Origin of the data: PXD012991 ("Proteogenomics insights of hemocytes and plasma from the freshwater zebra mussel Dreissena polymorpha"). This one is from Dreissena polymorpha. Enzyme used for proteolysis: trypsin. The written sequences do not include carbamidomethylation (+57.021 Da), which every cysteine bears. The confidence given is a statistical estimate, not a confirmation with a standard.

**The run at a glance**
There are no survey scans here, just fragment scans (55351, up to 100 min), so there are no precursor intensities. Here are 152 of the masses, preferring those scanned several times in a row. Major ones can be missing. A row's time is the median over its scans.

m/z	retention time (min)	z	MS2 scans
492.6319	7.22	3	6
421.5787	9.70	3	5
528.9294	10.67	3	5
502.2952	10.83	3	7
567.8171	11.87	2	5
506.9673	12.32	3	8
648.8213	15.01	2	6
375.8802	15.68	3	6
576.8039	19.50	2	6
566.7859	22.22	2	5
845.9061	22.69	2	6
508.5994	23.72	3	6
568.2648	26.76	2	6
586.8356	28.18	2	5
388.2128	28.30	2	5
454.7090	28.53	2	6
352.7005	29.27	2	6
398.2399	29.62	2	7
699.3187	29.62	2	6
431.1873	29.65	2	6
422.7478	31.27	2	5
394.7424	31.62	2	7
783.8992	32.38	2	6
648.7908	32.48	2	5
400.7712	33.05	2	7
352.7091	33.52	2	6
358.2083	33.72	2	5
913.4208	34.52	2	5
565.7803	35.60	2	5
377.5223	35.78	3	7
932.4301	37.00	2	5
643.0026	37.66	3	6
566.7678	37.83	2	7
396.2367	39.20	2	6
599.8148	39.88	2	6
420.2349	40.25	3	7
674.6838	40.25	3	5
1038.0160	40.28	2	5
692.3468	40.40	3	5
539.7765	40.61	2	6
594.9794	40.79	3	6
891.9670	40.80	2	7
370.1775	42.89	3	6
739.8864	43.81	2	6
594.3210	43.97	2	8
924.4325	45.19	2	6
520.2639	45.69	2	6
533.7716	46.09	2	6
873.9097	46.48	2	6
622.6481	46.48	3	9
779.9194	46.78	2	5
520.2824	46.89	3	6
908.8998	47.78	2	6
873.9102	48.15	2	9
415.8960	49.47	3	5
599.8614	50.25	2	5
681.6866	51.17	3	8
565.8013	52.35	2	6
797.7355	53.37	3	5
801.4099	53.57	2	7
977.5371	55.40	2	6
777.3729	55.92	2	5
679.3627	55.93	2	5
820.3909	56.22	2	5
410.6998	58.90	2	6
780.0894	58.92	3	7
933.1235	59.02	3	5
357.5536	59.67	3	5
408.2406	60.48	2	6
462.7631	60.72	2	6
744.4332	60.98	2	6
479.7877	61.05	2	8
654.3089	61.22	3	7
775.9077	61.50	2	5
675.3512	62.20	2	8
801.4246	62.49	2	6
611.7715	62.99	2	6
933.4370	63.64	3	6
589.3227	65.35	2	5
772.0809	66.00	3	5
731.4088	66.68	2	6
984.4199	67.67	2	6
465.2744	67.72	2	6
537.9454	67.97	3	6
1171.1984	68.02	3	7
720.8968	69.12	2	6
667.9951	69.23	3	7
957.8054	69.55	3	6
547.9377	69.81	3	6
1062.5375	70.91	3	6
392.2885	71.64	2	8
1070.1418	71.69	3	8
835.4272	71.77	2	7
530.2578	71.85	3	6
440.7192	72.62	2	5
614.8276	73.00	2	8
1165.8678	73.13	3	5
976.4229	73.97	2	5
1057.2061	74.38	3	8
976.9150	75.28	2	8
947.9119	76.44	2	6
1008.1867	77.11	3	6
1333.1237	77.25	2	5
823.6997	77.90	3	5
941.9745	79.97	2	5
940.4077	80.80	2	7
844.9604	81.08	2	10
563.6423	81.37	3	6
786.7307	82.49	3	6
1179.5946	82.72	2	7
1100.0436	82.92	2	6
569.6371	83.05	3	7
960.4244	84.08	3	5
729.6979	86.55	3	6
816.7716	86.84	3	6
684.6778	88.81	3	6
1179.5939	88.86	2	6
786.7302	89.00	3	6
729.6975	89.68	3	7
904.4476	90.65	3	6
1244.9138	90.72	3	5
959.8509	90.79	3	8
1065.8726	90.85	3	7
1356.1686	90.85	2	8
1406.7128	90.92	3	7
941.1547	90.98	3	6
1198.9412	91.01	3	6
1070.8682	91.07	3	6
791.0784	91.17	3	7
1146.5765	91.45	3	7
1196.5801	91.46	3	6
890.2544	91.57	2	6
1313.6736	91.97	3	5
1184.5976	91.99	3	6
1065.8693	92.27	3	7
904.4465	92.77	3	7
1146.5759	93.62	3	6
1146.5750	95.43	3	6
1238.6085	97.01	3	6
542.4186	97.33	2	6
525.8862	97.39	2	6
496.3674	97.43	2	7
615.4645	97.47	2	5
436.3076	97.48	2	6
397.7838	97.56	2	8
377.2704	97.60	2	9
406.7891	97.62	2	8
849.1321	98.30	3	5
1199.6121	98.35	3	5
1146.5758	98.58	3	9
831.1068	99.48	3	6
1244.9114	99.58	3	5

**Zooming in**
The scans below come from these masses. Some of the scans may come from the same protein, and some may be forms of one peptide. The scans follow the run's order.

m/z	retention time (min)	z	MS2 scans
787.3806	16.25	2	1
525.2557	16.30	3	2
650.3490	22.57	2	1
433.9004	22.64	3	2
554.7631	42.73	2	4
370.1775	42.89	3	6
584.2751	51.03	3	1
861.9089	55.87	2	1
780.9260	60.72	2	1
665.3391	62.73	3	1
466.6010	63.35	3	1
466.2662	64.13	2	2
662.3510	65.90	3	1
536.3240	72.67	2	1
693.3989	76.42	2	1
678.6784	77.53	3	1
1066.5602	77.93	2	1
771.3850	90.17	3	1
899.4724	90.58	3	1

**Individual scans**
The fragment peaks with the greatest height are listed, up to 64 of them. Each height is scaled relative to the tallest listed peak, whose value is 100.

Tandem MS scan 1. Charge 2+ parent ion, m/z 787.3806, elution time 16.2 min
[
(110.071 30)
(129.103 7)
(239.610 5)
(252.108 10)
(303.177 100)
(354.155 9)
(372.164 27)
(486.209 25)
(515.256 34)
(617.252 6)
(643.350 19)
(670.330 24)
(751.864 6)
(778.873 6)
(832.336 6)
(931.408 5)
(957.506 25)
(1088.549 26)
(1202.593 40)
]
Suggested sequence: AYHNMSQVKPDQR
Reliability: 99%
Explained peaks:
- 303.177: y2 +QR
- 515.256: y4 +PD
- 643.350: y5 +K
- 957.506: y8 +SQV
- 1088.549: y9 +M
- 1202.593: y10 +N
- 670.330: y11++ +H
- 751.864: y12++ +Y
- 372.164: b3 +AYH
- 486.209: b4 +N
- 617.252: b5 +M
- 832.336: b7 +SQ
- 931.408: b8 +V
- 354.155: b3-H2O
- 778.873: parent-NH3++
- 252.108: int(HN)
- 110.071: immonium H

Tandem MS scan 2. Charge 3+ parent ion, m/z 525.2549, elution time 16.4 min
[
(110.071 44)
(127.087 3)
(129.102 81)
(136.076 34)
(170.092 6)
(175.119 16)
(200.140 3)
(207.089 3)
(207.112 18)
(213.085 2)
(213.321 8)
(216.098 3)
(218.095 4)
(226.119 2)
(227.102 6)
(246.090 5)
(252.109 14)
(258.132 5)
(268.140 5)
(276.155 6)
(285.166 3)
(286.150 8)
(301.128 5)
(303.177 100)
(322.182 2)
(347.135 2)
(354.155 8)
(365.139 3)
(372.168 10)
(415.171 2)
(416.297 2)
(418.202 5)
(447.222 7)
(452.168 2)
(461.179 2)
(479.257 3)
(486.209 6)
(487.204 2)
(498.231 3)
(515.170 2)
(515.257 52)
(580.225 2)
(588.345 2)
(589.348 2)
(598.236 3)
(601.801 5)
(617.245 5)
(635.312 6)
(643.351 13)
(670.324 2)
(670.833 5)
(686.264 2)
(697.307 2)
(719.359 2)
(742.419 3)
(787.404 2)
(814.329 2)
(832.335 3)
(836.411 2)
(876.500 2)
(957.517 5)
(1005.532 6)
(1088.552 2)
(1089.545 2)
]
Same neutral mass as scan 1, in a different charge state and at about the same time. Shared peaks include that scan's b5, b7, y2, y4, y5, y8, y9 and y11++.
Suggested sequence: AYHNMSQVKPDQR
Reliability: 99%
Explained peaks:
- 175.119: y1 +R
- 303.177: y2 +Q
- 418.202: y3 +D
- 515.257: y4 +P
- 258.132: y4++
- 643.351: y5 +K
- 322.182: y5++
- 742.419: y6 +V
- 957.517: y8 +SQ
- 479.257: y8++
- 1088.552: y9 +M
- 601.801: y10++ +N
- 670.324: y11++ +H
- 447.222: y11+++
- 372.168: b3 +AYH
- 486.209: b4 +N
- 617.245: b5 +M
- 832.335: b7 +SQ
- 285.166: y2-H2O
- 286.150: y2-NH3
- 498.231: y4-NH3
- 354.155: b3-H2O
- 686.264: b6-H2O
- 814.329: b7-H2O
- 207.112: a2
- 213.085: int(PD)
- 216.098: int(SQ)
- 218.095: int(NM-CO)
- 246.090: int(NM)
- 252.109: int(HN)
- 301.128: int(YH)
- 415.171: int(YHN)
- 461.179: int(NMSQ)
- 110.071: immonium H
- 136.076: immonium Y

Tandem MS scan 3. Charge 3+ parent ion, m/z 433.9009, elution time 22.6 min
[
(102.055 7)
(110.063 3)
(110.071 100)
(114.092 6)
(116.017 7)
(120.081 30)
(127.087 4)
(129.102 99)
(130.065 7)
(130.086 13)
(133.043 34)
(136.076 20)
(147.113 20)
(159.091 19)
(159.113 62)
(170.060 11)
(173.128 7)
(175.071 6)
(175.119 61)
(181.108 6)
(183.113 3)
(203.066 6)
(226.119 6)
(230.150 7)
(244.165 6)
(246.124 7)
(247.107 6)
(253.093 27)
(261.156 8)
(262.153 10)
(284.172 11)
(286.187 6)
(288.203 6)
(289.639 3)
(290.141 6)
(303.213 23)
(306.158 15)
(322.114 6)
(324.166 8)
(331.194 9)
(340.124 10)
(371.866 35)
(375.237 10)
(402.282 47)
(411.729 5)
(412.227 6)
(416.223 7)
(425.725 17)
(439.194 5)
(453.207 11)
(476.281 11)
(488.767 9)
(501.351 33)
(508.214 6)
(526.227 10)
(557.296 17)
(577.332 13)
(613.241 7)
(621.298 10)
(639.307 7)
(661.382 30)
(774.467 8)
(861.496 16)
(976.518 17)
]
Suggested sequence: SVHDSLCVVKR
Reliability: 99%
Explained peaks:
- 175.119: y1 +R
- 303.213: y2 +K
- 402.282: y3 +V
- 501.351: y4 +V
- 661.382: y5 +C
- 331.194: y5++
- 774.467: y6 +L
- 861.496: y7 +S
- 976.518: y8 +D
- 488.767: y8++
- 557.296: y9++ +H
- 371.866: y9+++
- 324.166: b3 +SVH
- 439.194: b4 +D
- 526.227: b5 +S
- 639.307: b6 +L
- 286.187: y2-NH3
- 306.158: b3-H2O
- 508.214: b5-H2O
- 621.298: b6-H2O
- 159.113: a2
- 175.071: int(DS-CO)
- 203.066: int(DS)
- 253.093: int(HD)
- 322.114: int(HDS-H2O)
- 340.124: int(HDS)
- 453.207: int(HDSL)
- 110.071: immonium H
- 133.043: immonium C(cam)

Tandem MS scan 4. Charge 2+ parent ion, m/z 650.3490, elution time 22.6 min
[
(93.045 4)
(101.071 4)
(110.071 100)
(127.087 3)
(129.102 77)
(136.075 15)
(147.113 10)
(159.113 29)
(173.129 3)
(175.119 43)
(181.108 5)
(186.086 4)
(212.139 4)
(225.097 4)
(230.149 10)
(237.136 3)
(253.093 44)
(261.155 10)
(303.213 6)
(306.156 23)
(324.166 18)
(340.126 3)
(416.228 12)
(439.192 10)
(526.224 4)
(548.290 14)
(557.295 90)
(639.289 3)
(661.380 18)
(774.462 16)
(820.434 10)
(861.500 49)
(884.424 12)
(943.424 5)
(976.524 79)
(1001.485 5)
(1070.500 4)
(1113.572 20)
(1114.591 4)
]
The same neutral mass as scan 3, in a different charge state and at about the same time. Shared peaks include scan 3's b5, y1, y2, y5, y6, y7, y8 and y9++.
Suggested sequence: SVHDSLCVVKR
Reliability: 99%
Explained peaks:
- 175.119: y1 +R
- 303.213: y2 +K
- 661.380: y5 +CVV
- 774.462: y6 +L
- 861.500: y7 +S
- 976.524: y8 +D
- 1113.572: y9 +H
- 557.295: y9++
- 324.166: b3 +SVH
- 439.192: b4 +D
- 526.224: b5 +S
- 548.290: y9-H2O++
- 306.156: b3-H2O
- 159.113: a2
- 225.097: int(HD-CO)
- 237.136: int(VH)
- 253.093: int(HD)
- 340.126: int(HDS)
- 110.071: immonium H

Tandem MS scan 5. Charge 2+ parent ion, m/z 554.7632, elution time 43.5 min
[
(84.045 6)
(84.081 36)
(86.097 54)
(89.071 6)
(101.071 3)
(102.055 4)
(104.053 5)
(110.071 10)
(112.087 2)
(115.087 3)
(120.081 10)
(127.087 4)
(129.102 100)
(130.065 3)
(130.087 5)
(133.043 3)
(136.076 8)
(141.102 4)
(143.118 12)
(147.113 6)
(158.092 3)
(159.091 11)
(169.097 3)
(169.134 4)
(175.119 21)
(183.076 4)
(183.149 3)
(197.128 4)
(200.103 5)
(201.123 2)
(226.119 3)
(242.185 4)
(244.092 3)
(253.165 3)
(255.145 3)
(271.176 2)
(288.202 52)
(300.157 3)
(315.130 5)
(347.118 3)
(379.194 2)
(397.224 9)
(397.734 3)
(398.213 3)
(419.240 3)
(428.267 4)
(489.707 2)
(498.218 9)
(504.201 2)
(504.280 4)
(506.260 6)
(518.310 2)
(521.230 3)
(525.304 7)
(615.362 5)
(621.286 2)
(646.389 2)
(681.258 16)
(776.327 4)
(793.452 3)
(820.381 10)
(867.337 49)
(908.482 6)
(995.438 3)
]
Suggested sequence: IKWCCWR
Reliability: 99%
Explained peaks:
- 175.119: y1 +R
- 521.230: y3 +CW
- 681.258: y4 +C
- 867.337: y5 +W
- 995.438: y6 +K
- 498.218: y6++
- 242.185: b2 +IK
- 428.267: b3 +W
- 158.092: y1-NH3
- 504.201: y3-NH3
- 489.707: y6-NH3++
- 84.081: immonium K-NH3
- 86.097: immonium L/I
- 112.087: immonium R-NH3
- 133.043: immonium C(cam)
- 159.091: immonium W

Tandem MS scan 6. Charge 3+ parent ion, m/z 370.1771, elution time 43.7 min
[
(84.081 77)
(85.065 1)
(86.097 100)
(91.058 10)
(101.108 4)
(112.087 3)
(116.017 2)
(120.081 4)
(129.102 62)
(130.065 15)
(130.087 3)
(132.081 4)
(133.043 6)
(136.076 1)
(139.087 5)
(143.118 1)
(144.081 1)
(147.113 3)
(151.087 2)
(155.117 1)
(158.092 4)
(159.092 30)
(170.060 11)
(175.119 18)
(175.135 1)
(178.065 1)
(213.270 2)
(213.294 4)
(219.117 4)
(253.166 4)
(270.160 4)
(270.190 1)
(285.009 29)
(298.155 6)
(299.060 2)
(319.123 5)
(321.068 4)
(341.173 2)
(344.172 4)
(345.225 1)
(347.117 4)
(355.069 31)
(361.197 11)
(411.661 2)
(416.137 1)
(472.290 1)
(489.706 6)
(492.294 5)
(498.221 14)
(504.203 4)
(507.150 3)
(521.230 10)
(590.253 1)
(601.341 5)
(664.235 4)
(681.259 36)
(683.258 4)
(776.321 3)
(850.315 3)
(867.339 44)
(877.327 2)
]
Same neutral mass as scan 5, at another charge and at about the same time. The peaks in common include scan 5's y1, y3, y4, y5 and y6++.
Suggested sequence: IKWCCWR
Reliability: 99%
Explained peaks:
- 175.119: y1 +R
- 361.197: y2 +W
- 521.230: y3 +C
- 681.259: y4 +C
- 867.339: y5 +W
- 498.221: y6++ +K
- 158.092: y1-NH3
- 344.172: y2-NH3
- 504.203: y3-NH3
- 664.235: y4-NH3
- 850.315: y5-NH3
- 489.706: y6-NH3++
- 319.123: int(WC-CO)
- 321.068: int(CC)
- 347.117: int(WC)
- 507.150: int(WCC)
- 84.081: immonium K-NH3
- 86.097: immonium L/I
- 101.108: immonium K
- 112.087: immonium R-NH3
- 133.043: immonium C(cam)
- 159.092: immonium W

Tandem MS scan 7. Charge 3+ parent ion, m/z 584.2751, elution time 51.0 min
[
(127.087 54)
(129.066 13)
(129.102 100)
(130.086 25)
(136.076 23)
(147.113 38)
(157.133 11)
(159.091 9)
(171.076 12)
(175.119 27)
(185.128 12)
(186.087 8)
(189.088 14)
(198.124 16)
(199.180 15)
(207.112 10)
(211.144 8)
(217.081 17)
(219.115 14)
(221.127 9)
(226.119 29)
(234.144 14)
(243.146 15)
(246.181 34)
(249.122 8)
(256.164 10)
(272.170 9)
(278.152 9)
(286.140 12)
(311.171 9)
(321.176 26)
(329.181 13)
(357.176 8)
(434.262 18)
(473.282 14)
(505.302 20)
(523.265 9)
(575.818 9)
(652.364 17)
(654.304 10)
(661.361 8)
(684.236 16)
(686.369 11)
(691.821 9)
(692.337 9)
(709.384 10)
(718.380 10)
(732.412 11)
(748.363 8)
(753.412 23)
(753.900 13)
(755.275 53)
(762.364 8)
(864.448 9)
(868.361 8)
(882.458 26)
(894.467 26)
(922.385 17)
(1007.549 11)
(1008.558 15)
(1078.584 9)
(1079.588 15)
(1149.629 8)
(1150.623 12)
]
Suggested sequence: AGHCEEAIETFALSSK with an M+1 precursor
Reliability: 99%
Explained peaks:
- 147.113: y1 +K
- 234.144: y2 +S
- 321.176: y3 +S
- 434.262: y4 +L
- 505.302: y5 +A
- 652.364: y6 +F
- 753.412: y7 +T
- 882.458: y8 +E
- 129.066: b2 +AG
- 684.236: b6
- 755.275: b7 +A
- 868.361: b8 +I
- 129.102: y1-H2O
- 130.086: y1-NH3
- 864.448: y8-H2O

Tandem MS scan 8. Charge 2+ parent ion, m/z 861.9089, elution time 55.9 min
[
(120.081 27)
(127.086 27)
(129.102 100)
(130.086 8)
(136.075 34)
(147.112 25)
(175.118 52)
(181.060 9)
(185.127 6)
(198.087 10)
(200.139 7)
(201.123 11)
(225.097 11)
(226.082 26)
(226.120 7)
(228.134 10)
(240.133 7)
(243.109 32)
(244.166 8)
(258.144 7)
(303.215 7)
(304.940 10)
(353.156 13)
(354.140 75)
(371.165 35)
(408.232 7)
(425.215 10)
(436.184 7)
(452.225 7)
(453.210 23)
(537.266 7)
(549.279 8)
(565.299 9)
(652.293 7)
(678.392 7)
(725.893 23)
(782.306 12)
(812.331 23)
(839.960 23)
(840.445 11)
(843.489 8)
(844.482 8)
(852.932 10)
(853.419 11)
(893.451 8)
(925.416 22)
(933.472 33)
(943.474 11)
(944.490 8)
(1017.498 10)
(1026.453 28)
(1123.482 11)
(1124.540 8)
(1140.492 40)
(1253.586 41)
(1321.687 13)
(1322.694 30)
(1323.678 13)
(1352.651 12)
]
Suggested sequence: QNQVINTLCDENFK
Reliability: 99%
Explained peaks:
- 147.112: y1 +K
- 537.266: y4 +ENF
- 652.293: y5 +D
- 812.331: y6 +C
- 925.416: y7 +L
- 1026.453: y8 +T
- 1140.492: y9 +N
- 1253.586: y10 +I
- 1352.651: y11 +V
- 243.109: b2 +QN
- 371.165: b3 +Q
- 129.102: y1-H2O
- 130.086: y1-NH3
- 1123.482: y9-NH3
- 225.097: b2-H2O
- 226.082: b2-NH3
- 353.156: b3-H2O
- 354.140: b3-NH3
- 452.225: b4-H2O
- 453.210: b4-NH3
- 565.299: b5-H2O
- 200.139: int(QV-CO)
- 228.134: int(QV)
- 120.081: immonium F

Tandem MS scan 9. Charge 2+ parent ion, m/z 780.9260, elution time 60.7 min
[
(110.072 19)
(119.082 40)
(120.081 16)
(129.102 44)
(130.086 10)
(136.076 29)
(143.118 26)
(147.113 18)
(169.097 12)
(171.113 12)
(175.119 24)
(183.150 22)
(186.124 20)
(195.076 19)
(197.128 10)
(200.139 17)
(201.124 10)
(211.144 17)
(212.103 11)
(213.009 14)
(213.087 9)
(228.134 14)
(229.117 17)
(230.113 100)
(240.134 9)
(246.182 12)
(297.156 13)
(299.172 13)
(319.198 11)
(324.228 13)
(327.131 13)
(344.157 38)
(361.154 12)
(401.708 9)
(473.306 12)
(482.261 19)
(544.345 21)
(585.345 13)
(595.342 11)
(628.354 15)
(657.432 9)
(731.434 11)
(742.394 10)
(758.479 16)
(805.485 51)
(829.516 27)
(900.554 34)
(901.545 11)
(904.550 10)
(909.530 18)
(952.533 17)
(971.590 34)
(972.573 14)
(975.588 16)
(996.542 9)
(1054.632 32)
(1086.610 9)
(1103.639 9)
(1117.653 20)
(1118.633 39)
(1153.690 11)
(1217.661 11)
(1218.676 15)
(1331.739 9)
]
Suggested sequence: TQNVM(ox)AAATIANIVK
Reliability: 99%
Explained peaks:
- 147.113: y1 +K
- 246.182: y2 +V
- 473.306: y4 +NI
- 544.345: y5 +A
- 657.432: y6 +I
- 758.479: y7 +T
- 829.516: y8 +A
- 900.554: y9 +A
- 971.590: y10 +A
- 1118.633: y11 +M(ox)
- 1331.739: y13 +NV
- 230.113: b2 +TQ
- 344.157: b3 +N
- 129.102: y1-H2O
- 130.086: y1-NH3
- 1054.632: y11-CH4SO
- 1153.690: y12-CH4SO
- 212.103: b2-H2O
- 213.087: b2-NH3
- 327.131: b3-NH3
- 299.172: int(IAN)
- 361.154: int(NVM(ox))

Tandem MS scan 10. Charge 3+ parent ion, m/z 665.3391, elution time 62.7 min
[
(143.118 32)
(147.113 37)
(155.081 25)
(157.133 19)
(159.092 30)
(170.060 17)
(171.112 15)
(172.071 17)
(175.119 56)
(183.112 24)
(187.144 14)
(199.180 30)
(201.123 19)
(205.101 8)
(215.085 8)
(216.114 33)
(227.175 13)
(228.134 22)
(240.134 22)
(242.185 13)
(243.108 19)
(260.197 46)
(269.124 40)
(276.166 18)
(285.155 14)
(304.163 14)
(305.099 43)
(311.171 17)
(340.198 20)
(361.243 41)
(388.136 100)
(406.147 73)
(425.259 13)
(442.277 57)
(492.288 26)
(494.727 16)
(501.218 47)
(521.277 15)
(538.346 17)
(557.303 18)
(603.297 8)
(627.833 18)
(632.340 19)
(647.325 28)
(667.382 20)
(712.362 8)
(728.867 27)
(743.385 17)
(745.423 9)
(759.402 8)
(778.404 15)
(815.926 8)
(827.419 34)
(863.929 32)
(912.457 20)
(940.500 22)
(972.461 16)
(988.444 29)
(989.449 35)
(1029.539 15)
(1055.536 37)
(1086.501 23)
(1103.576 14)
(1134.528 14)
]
Suggested sequence: GLPGNVSDAKDLCELLHR
Reliability: 90%
Explained peaks:
- 175.119: y1 +R
- 425.259: y3 +LH
- 538.346: y4 +L
- 667.382: y5 +E
- 827.419: y6 +C
- 940.500: y7 +L
- 1055.536: y8 +D
- 627.833: y10++ +AK
- 728.867: y12++ +SD
- 778.404: y13++ +V
- 863.929: y15++ +GN
- 912.457: y16++ +P
- 171.112: b2 +GL
- 521.277: b6-NH3
- 143.118: a2
- 269.124: int(PGN)

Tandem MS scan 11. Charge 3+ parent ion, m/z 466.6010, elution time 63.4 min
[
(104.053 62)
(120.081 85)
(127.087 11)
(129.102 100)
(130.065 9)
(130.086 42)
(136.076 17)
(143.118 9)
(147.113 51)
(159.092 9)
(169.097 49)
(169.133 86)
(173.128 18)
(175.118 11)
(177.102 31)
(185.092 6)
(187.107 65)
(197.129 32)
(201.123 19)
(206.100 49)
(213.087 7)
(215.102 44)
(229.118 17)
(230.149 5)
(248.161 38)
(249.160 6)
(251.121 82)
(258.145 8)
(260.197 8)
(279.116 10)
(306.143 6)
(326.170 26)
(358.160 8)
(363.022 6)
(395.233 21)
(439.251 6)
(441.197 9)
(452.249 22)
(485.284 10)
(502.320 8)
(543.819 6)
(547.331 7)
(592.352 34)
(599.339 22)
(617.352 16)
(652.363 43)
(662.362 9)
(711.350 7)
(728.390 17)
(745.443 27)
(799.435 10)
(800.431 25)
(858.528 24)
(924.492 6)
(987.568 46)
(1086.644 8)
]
Suggested sequence: VDPVEIKDELLK
Reliability: 99%
Explained peaks:
- 147.113: y1 +K
- 260.197: y2 +L
- 502.320: y4 +EL
- 617.352: y5 +D
- 745.443: y6 +K
- 858.528: y7 +I
- 987.568: y8 +E
- 1086.644: y9 +V
- 543.819: y9++
- 592.352: y10++ +P
- 395.233: y10+++
- 215.102: b2 +VD
- 129.102: y1-H2O
- 130.086: y1-NH3
- 599.339: y5-H2O
- 485.284: y8-H2O++
- 187.107: a2
- 326.170: int(PVE)
- 358.160: int(DEL)
- 439.251: int(PVEI)
- 441.197: int(DPVE)

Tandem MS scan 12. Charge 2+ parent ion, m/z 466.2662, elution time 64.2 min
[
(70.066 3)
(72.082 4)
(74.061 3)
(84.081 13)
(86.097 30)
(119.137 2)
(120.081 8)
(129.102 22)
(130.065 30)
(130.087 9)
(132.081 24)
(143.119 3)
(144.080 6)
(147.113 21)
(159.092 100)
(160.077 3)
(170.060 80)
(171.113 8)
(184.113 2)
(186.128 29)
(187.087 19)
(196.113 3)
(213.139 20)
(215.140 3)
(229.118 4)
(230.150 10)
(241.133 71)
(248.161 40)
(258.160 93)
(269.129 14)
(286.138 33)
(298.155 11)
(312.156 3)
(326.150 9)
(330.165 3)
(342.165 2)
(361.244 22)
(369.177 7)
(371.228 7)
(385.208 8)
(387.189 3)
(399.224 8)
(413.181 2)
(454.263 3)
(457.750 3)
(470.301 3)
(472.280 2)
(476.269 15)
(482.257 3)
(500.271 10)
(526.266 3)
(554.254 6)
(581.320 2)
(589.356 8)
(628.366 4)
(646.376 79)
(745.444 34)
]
Suggested sequence: WVGLDLTK
Reliability: 99%
Explained peaks:
- 147.113: y1 +K
- 248.161: y2 +T
- 361.244: y3 +L
- 476.269: y4 +D
- 589.356: y5 +L
- 646.376: y6 +G
- 745.444: y7 +V
- 129.102: y1-H2O
- 130.087: y1-NH3
- 230.150: y2-H2O
- 628.366: y6-H2O
- 258.160: a2
- 457.750: parent-NH3++
- 143.119: int(GL-CO)
- 171.113: int(GL)
- 215.140: int(LT)
- 229.118: int(LD)
- 286.138: int(GLD)
- 312.156: int(DLT-H2O)
- 330.165: int(DLT)
- 385.208: int(VGLD)
- 399.224: int(GLDL)
- 72.082: immonium V
- 74.061: immonium T
- 84.081: immonium K-NH3
- 86.097: immonium L/I
- 159.092: immonium W

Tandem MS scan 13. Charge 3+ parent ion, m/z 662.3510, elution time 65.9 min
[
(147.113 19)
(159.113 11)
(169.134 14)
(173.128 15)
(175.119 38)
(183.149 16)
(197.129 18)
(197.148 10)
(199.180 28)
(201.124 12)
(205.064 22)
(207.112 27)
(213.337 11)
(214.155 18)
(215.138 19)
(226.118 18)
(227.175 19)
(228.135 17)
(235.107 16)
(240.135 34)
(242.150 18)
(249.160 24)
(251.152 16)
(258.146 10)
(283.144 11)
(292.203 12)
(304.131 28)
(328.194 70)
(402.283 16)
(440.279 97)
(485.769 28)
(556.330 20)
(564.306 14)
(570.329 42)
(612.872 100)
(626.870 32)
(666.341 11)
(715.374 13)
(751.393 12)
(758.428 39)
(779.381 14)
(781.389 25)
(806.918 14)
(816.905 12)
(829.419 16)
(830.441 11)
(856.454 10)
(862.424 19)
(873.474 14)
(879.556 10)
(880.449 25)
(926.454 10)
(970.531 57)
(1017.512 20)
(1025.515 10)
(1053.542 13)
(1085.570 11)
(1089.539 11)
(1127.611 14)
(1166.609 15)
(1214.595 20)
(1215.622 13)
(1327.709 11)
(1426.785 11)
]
Suggested sequence: M(ox)GVQILIEDPDQLDKVR
Reliability: 99%
Explained peaks:
- 175.119: y1 +R
- 402.283: y3 +KV
- 873.474: y7
- 970.531: y8 +P
- 485.769: y8++
- 1085.570: y9 +D
- 1214.595: y10 +E
- 205.064: b2 +M(ox)G
- 304.131: b3 +V
- 856.454: y7-NH3
- 240.135: b3-CH4SO

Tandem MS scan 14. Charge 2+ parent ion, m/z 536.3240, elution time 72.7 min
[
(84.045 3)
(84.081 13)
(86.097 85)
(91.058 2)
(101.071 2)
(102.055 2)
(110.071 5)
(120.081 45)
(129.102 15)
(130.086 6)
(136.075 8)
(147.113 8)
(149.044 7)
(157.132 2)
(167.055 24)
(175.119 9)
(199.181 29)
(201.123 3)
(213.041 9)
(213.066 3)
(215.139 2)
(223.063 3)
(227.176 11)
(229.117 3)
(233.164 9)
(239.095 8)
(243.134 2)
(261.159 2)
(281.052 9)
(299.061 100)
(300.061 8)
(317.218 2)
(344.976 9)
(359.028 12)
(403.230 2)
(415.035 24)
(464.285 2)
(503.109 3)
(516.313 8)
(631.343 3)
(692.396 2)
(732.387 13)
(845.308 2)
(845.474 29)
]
Suggested sequence: LILTDLVER
Reliability: 99%
Explained peaks:
- 175.119: y1 +R
- 403.230: y3 +VE
- 516.313: y4 +L
- 631.343: y5 +D
- 732.387: y6 +T
- 845.474: y7 +L
- 227.176: b2 +LI
- 199.181: a2
- 84.045: immonium E-H2O
- 86.097: immonium L/I
- 102.055: immonium E

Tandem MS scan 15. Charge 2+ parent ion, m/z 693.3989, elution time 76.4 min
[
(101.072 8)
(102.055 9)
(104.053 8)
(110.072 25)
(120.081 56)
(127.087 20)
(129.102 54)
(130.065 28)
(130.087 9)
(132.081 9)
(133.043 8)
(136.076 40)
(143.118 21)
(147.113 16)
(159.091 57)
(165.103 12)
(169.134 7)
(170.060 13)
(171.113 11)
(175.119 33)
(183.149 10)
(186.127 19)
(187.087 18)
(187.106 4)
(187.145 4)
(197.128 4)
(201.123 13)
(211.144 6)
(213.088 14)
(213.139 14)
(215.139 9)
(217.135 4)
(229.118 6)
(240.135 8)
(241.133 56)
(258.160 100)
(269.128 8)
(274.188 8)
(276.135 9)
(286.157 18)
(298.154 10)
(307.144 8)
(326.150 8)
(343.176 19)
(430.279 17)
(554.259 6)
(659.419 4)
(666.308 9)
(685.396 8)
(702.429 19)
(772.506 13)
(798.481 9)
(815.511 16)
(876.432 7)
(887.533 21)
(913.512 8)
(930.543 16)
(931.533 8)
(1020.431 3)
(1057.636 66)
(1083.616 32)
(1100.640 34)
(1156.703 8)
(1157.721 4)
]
Relative to scan 12, this peptide measures about 454.27 Da heavier. Shifted by that mass: scan 12's y2 to 702.429 (y6 here), y3 to 815.511 (y7 here), y4 to 930.543 (y8 here), y6 to 1100.640 (y10 here).
Suggested sequence: WVGLDLTK(carb)GVVR
Reliability: 90%
Explained peaks:
- 175.119: y1 +R
- 274.188: y2 +V
- 430.279: y4 +GV
- 702.429: y6 +TK(carb)
- 815.511: y7 +L
- 930.543: y8 +D
- 1100.640: y10 +GL
- 286.157: b2 +WV
- 343.176: b3 +G
- 685.396: y6-NH3
- 798.481: y7-NH3
- 913.512: y8-NH3
- 1083.616: y10-NH3
- 258.160: a2
- 159.091: immonium W

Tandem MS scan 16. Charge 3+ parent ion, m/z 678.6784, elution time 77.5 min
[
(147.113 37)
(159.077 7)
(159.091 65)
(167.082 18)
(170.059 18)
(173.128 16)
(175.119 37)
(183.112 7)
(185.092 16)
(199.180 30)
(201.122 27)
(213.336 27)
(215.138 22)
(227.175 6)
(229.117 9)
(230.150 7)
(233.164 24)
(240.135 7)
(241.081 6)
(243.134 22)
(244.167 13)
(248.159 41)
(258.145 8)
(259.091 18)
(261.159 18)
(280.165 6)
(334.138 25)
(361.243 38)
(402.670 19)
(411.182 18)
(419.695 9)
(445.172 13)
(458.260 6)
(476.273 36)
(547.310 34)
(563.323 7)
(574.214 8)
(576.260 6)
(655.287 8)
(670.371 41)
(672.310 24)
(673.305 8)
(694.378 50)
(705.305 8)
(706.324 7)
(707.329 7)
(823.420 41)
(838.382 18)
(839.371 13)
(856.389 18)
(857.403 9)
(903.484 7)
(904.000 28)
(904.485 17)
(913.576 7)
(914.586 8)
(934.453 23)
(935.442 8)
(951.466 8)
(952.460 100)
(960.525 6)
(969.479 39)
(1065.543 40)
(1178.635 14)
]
Suggested sequence: WKENNPSLIEEFADLTK
Reliability: 99%
Explained peaks:
- 147.113: y1 +K
- 248.159: y2 +T
- 361.243: y3 +L
- 476.273: y4 +D
- 547.310: y5 +A
- 694.378: y6 +F
- 823.420: y7 +E
- 952.460: y8 +E
- 1065.543: y9 +I
- 1178.635: y10 +L
- 672.310: b5
- 856.389: b7 +PS
- 969.479: b8 +L
- 230.150: y2-H2O
- 458.260: y4-H2O
- 934.453: y8-H2O
- 935.442: y8-NH3
- 655.287: b5-NH3
- 838.382: b7-H2O
- 839.371: b7-NH3
- 419.695: b7-H2O++
- 951.466: b8-H2O
- 167.082: int(PS-H2O)
- 173.128: int(SL-CO)
- 183.112: int(SL-H2O)
- 185.092: int(PS)
- 199.180: int(LI-CO)
- 201.122: int(SL)
- 215.138: int(LT)
- 227.175: int(LI)
- 229.117: int(DL)
- 240.135: int(KE-H2O)
- 241.081: int(EE-H2O)
- 243.134: int(IE)
- 258.145: int(KE)
- 259.091: int(EE)
- 334.138: int(FAD)
- 159.091: immonium W

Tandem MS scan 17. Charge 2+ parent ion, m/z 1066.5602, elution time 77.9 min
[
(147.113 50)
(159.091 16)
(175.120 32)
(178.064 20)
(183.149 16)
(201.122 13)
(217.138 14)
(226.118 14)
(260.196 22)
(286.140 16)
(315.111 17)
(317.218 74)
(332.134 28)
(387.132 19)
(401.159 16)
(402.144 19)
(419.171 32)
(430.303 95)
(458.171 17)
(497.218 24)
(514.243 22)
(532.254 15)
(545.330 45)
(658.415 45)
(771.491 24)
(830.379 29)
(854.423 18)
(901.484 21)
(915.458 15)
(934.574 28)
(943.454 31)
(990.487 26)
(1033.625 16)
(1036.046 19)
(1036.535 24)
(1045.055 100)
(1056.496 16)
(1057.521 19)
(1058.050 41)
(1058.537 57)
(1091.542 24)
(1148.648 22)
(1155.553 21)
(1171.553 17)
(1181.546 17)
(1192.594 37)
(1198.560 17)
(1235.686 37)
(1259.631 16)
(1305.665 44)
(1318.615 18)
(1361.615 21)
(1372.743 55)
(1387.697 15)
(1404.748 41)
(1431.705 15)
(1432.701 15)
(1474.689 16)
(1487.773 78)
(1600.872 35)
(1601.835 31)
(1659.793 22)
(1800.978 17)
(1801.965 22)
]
Suggested sequence: IMAAGANVVLTTGGIDDLCLK
Reliability: 90%
Explained peaks:
- 147.113: y1 +K
- 260.196: y2 +L
- 990.487: y9
- 1091.542: y10 +T
- 1192.594: y11 +T
- 1305.665: y12 +L
- 1404.748: y13 +V
- 915.458: y8-H2O
- 1387.697: y13-NH3
- 217.138: a2
- 1058.050: parent-NH3++

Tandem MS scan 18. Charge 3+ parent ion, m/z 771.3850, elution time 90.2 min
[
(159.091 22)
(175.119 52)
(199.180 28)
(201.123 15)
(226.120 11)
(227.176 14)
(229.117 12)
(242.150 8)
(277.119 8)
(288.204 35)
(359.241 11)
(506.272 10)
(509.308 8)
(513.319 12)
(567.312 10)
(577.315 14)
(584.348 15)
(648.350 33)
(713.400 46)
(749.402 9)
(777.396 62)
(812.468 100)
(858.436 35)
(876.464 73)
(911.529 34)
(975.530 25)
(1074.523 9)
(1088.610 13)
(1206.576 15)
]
Suggested sequence: IIGPQSDFFSNMVVEAAM(ox)AIR
Reliability: 99%
Explained peaks:
- 175.119: y1 +R
- 288.204: y2 +I
- 359.241: y3 +A
- 506.272: y4 +M(ox)
- 577.315: y5 +A
- 648.350: y6 +A
- 777.396: y7 +E
- 876.464: y8 +V
- 975.530: y9 +V
- 227.176: b2 +II
- 509.308: b5 +GPQ
- 858.436: b8 +SDF
- 1206.576: b11 +FSN
- 584.348: y6-CH4SO
- 812.468: y8-CH4SO
- 911.529: y9-CH4SO
- 1074.523: b10-H2O
- 199.180: a2
- 201.123: int(VE-CO)
- 226.120: int(PQ)
- 229.117: int(VE)

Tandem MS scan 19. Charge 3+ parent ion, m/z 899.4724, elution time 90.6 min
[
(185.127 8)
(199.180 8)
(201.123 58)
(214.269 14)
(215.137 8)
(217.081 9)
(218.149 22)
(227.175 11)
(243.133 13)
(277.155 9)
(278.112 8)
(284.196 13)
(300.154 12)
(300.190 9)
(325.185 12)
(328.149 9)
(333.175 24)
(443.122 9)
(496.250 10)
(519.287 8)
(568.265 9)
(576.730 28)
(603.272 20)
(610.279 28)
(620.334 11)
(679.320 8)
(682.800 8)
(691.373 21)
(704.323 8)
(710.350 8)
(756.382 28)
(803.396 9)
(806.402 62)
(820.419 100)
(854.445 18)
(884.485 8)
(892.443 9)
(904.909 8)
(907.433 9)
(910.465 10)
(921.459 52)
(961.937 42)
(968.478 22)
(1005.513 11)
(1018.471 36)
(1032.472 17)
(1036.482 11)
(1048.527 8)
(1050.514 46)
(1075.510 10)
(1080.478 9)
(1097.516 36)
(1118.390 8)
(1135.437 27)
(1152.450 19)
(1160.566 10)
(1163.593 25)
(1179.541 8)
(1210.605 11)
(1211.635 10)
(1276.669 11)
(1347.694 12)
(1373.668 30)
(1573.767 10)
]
Suggested sequence: TVVPGGGAVEAALSIYLENYATSLGSR with an M+1 precursor
Reliability: 90%
Explained peaks:
- 519.287: y5
- 620.334: y6 +T
- 691.373: y7 +A
- 854.445: y8 +Y
- 968.478: y9 +N
- 1097.516: y10 +E
- 1210.605: y11 +L
- 1373.668: y12 +Y
- 1573.767: y14 +SI
- 201.123: b2 +TV
- 300.190: b3 +V
- 300.154: int(AVE)

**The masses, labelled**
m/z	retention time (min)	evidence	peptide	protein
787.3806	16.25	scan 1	AYHNMSQVKPDQR	T-complex protein 1 subunit alpha (A0A9D4LJC9)
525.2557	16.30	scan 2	AYHNMSQVKPDQR	T-complex protein 1 subunit alpha (A0A9D4LJC9)
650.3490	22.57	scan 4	SVHDSLCVVKR	T-complex protein 1 subunit alpha (A0A9D4LJC9)
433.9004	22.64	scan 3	SVHDSLCVVKR	T-complex protein 1 subunit alpha (A0A9D4LJC9)
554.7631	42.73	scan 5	IKWCCWR	Uncharacterized protein (A0A9D4GIP1)
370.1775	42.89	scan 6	IKWCCWR	Uncharacterized protein (A0A9D4GIP1)
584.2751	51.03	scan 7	AGHCEEAIETFALSSK with an M+1 precursor	Uncharacterized protein (A0A9D4QVG2)
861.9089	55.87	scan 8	QNQVINTLCDENFK	Autophagy-related protein 16 domain-containing protein (A0A9D4FWU3)
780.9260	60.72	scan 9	TQNVM(ox)AAATIANIVK	T-complex protein 1 subunit alpha (A0A9D4LJC9)
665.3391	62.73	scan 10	GLPGNVSDAKDLCELLHR	Uncharacterized protein (A0A9D4QVG2)
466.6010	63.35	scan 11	VDPVEIKDELLK	Uncharacterized protein (A0A9D4QVG2)
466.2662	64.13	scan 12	WVGLDLTK	T-complex protein 1 subunit alpha (A0A9D4LJC9)
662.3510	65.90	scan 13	M(ox)GVQILIEDPDQLDKVR	T-complex protein 1 subunit alpha (A0A9D4LJC9)
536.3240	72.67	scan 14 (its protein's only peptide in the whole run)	LILTDLVER	Uncharacterized protein (A0A9D4BEQ6) (rests on one peptide)
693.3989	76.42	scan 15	WVGLDLTK(carb)GVVR	T-complex protein 1 subunit alpha (A0A9D4LJC9)
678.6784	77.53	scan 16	WKENNPSLIEEFADLTK	Uncharacterized protein (A0A9D4QVG2)
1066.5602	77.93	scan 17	IMAAGANVVLTTGGIDDLCLK	T-complex protein 1 subunit alpha (A0A9D4LJC9)
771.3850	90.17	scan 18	IIGPQSDFFSNMVVEAAM(ox)AIR	T-complex protein 1 subunit alpha (A0A9D4LJC9)
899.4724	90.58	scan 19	TVVPGGGAVEAALSIYLENYATSLGSR with an M+1 precursor	T-complex protein 1 subunit alpha (A0A9D4LJC9)

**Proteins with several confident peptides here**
- Scans 1, 2, 3, 4, 9, 12, 13, 15, 17, 18 and 19: 9 peptides of T-complex protein 1 subunit alpha (DPMN_102628, A0A9D4LJC9). These scans cover residues 22-36, 163-183, 251-267, 281-301, 394-404, 410-436, 472-484 and 488-499 of its 555 residues.
- Scans 7, 10, 11 and 16: 4 peptides of Uncharacterized protein (DPMN_086726, A0A9D4QVG2). These scans cover residues 209-220, 368-383 and 543-577 of its 653 residues.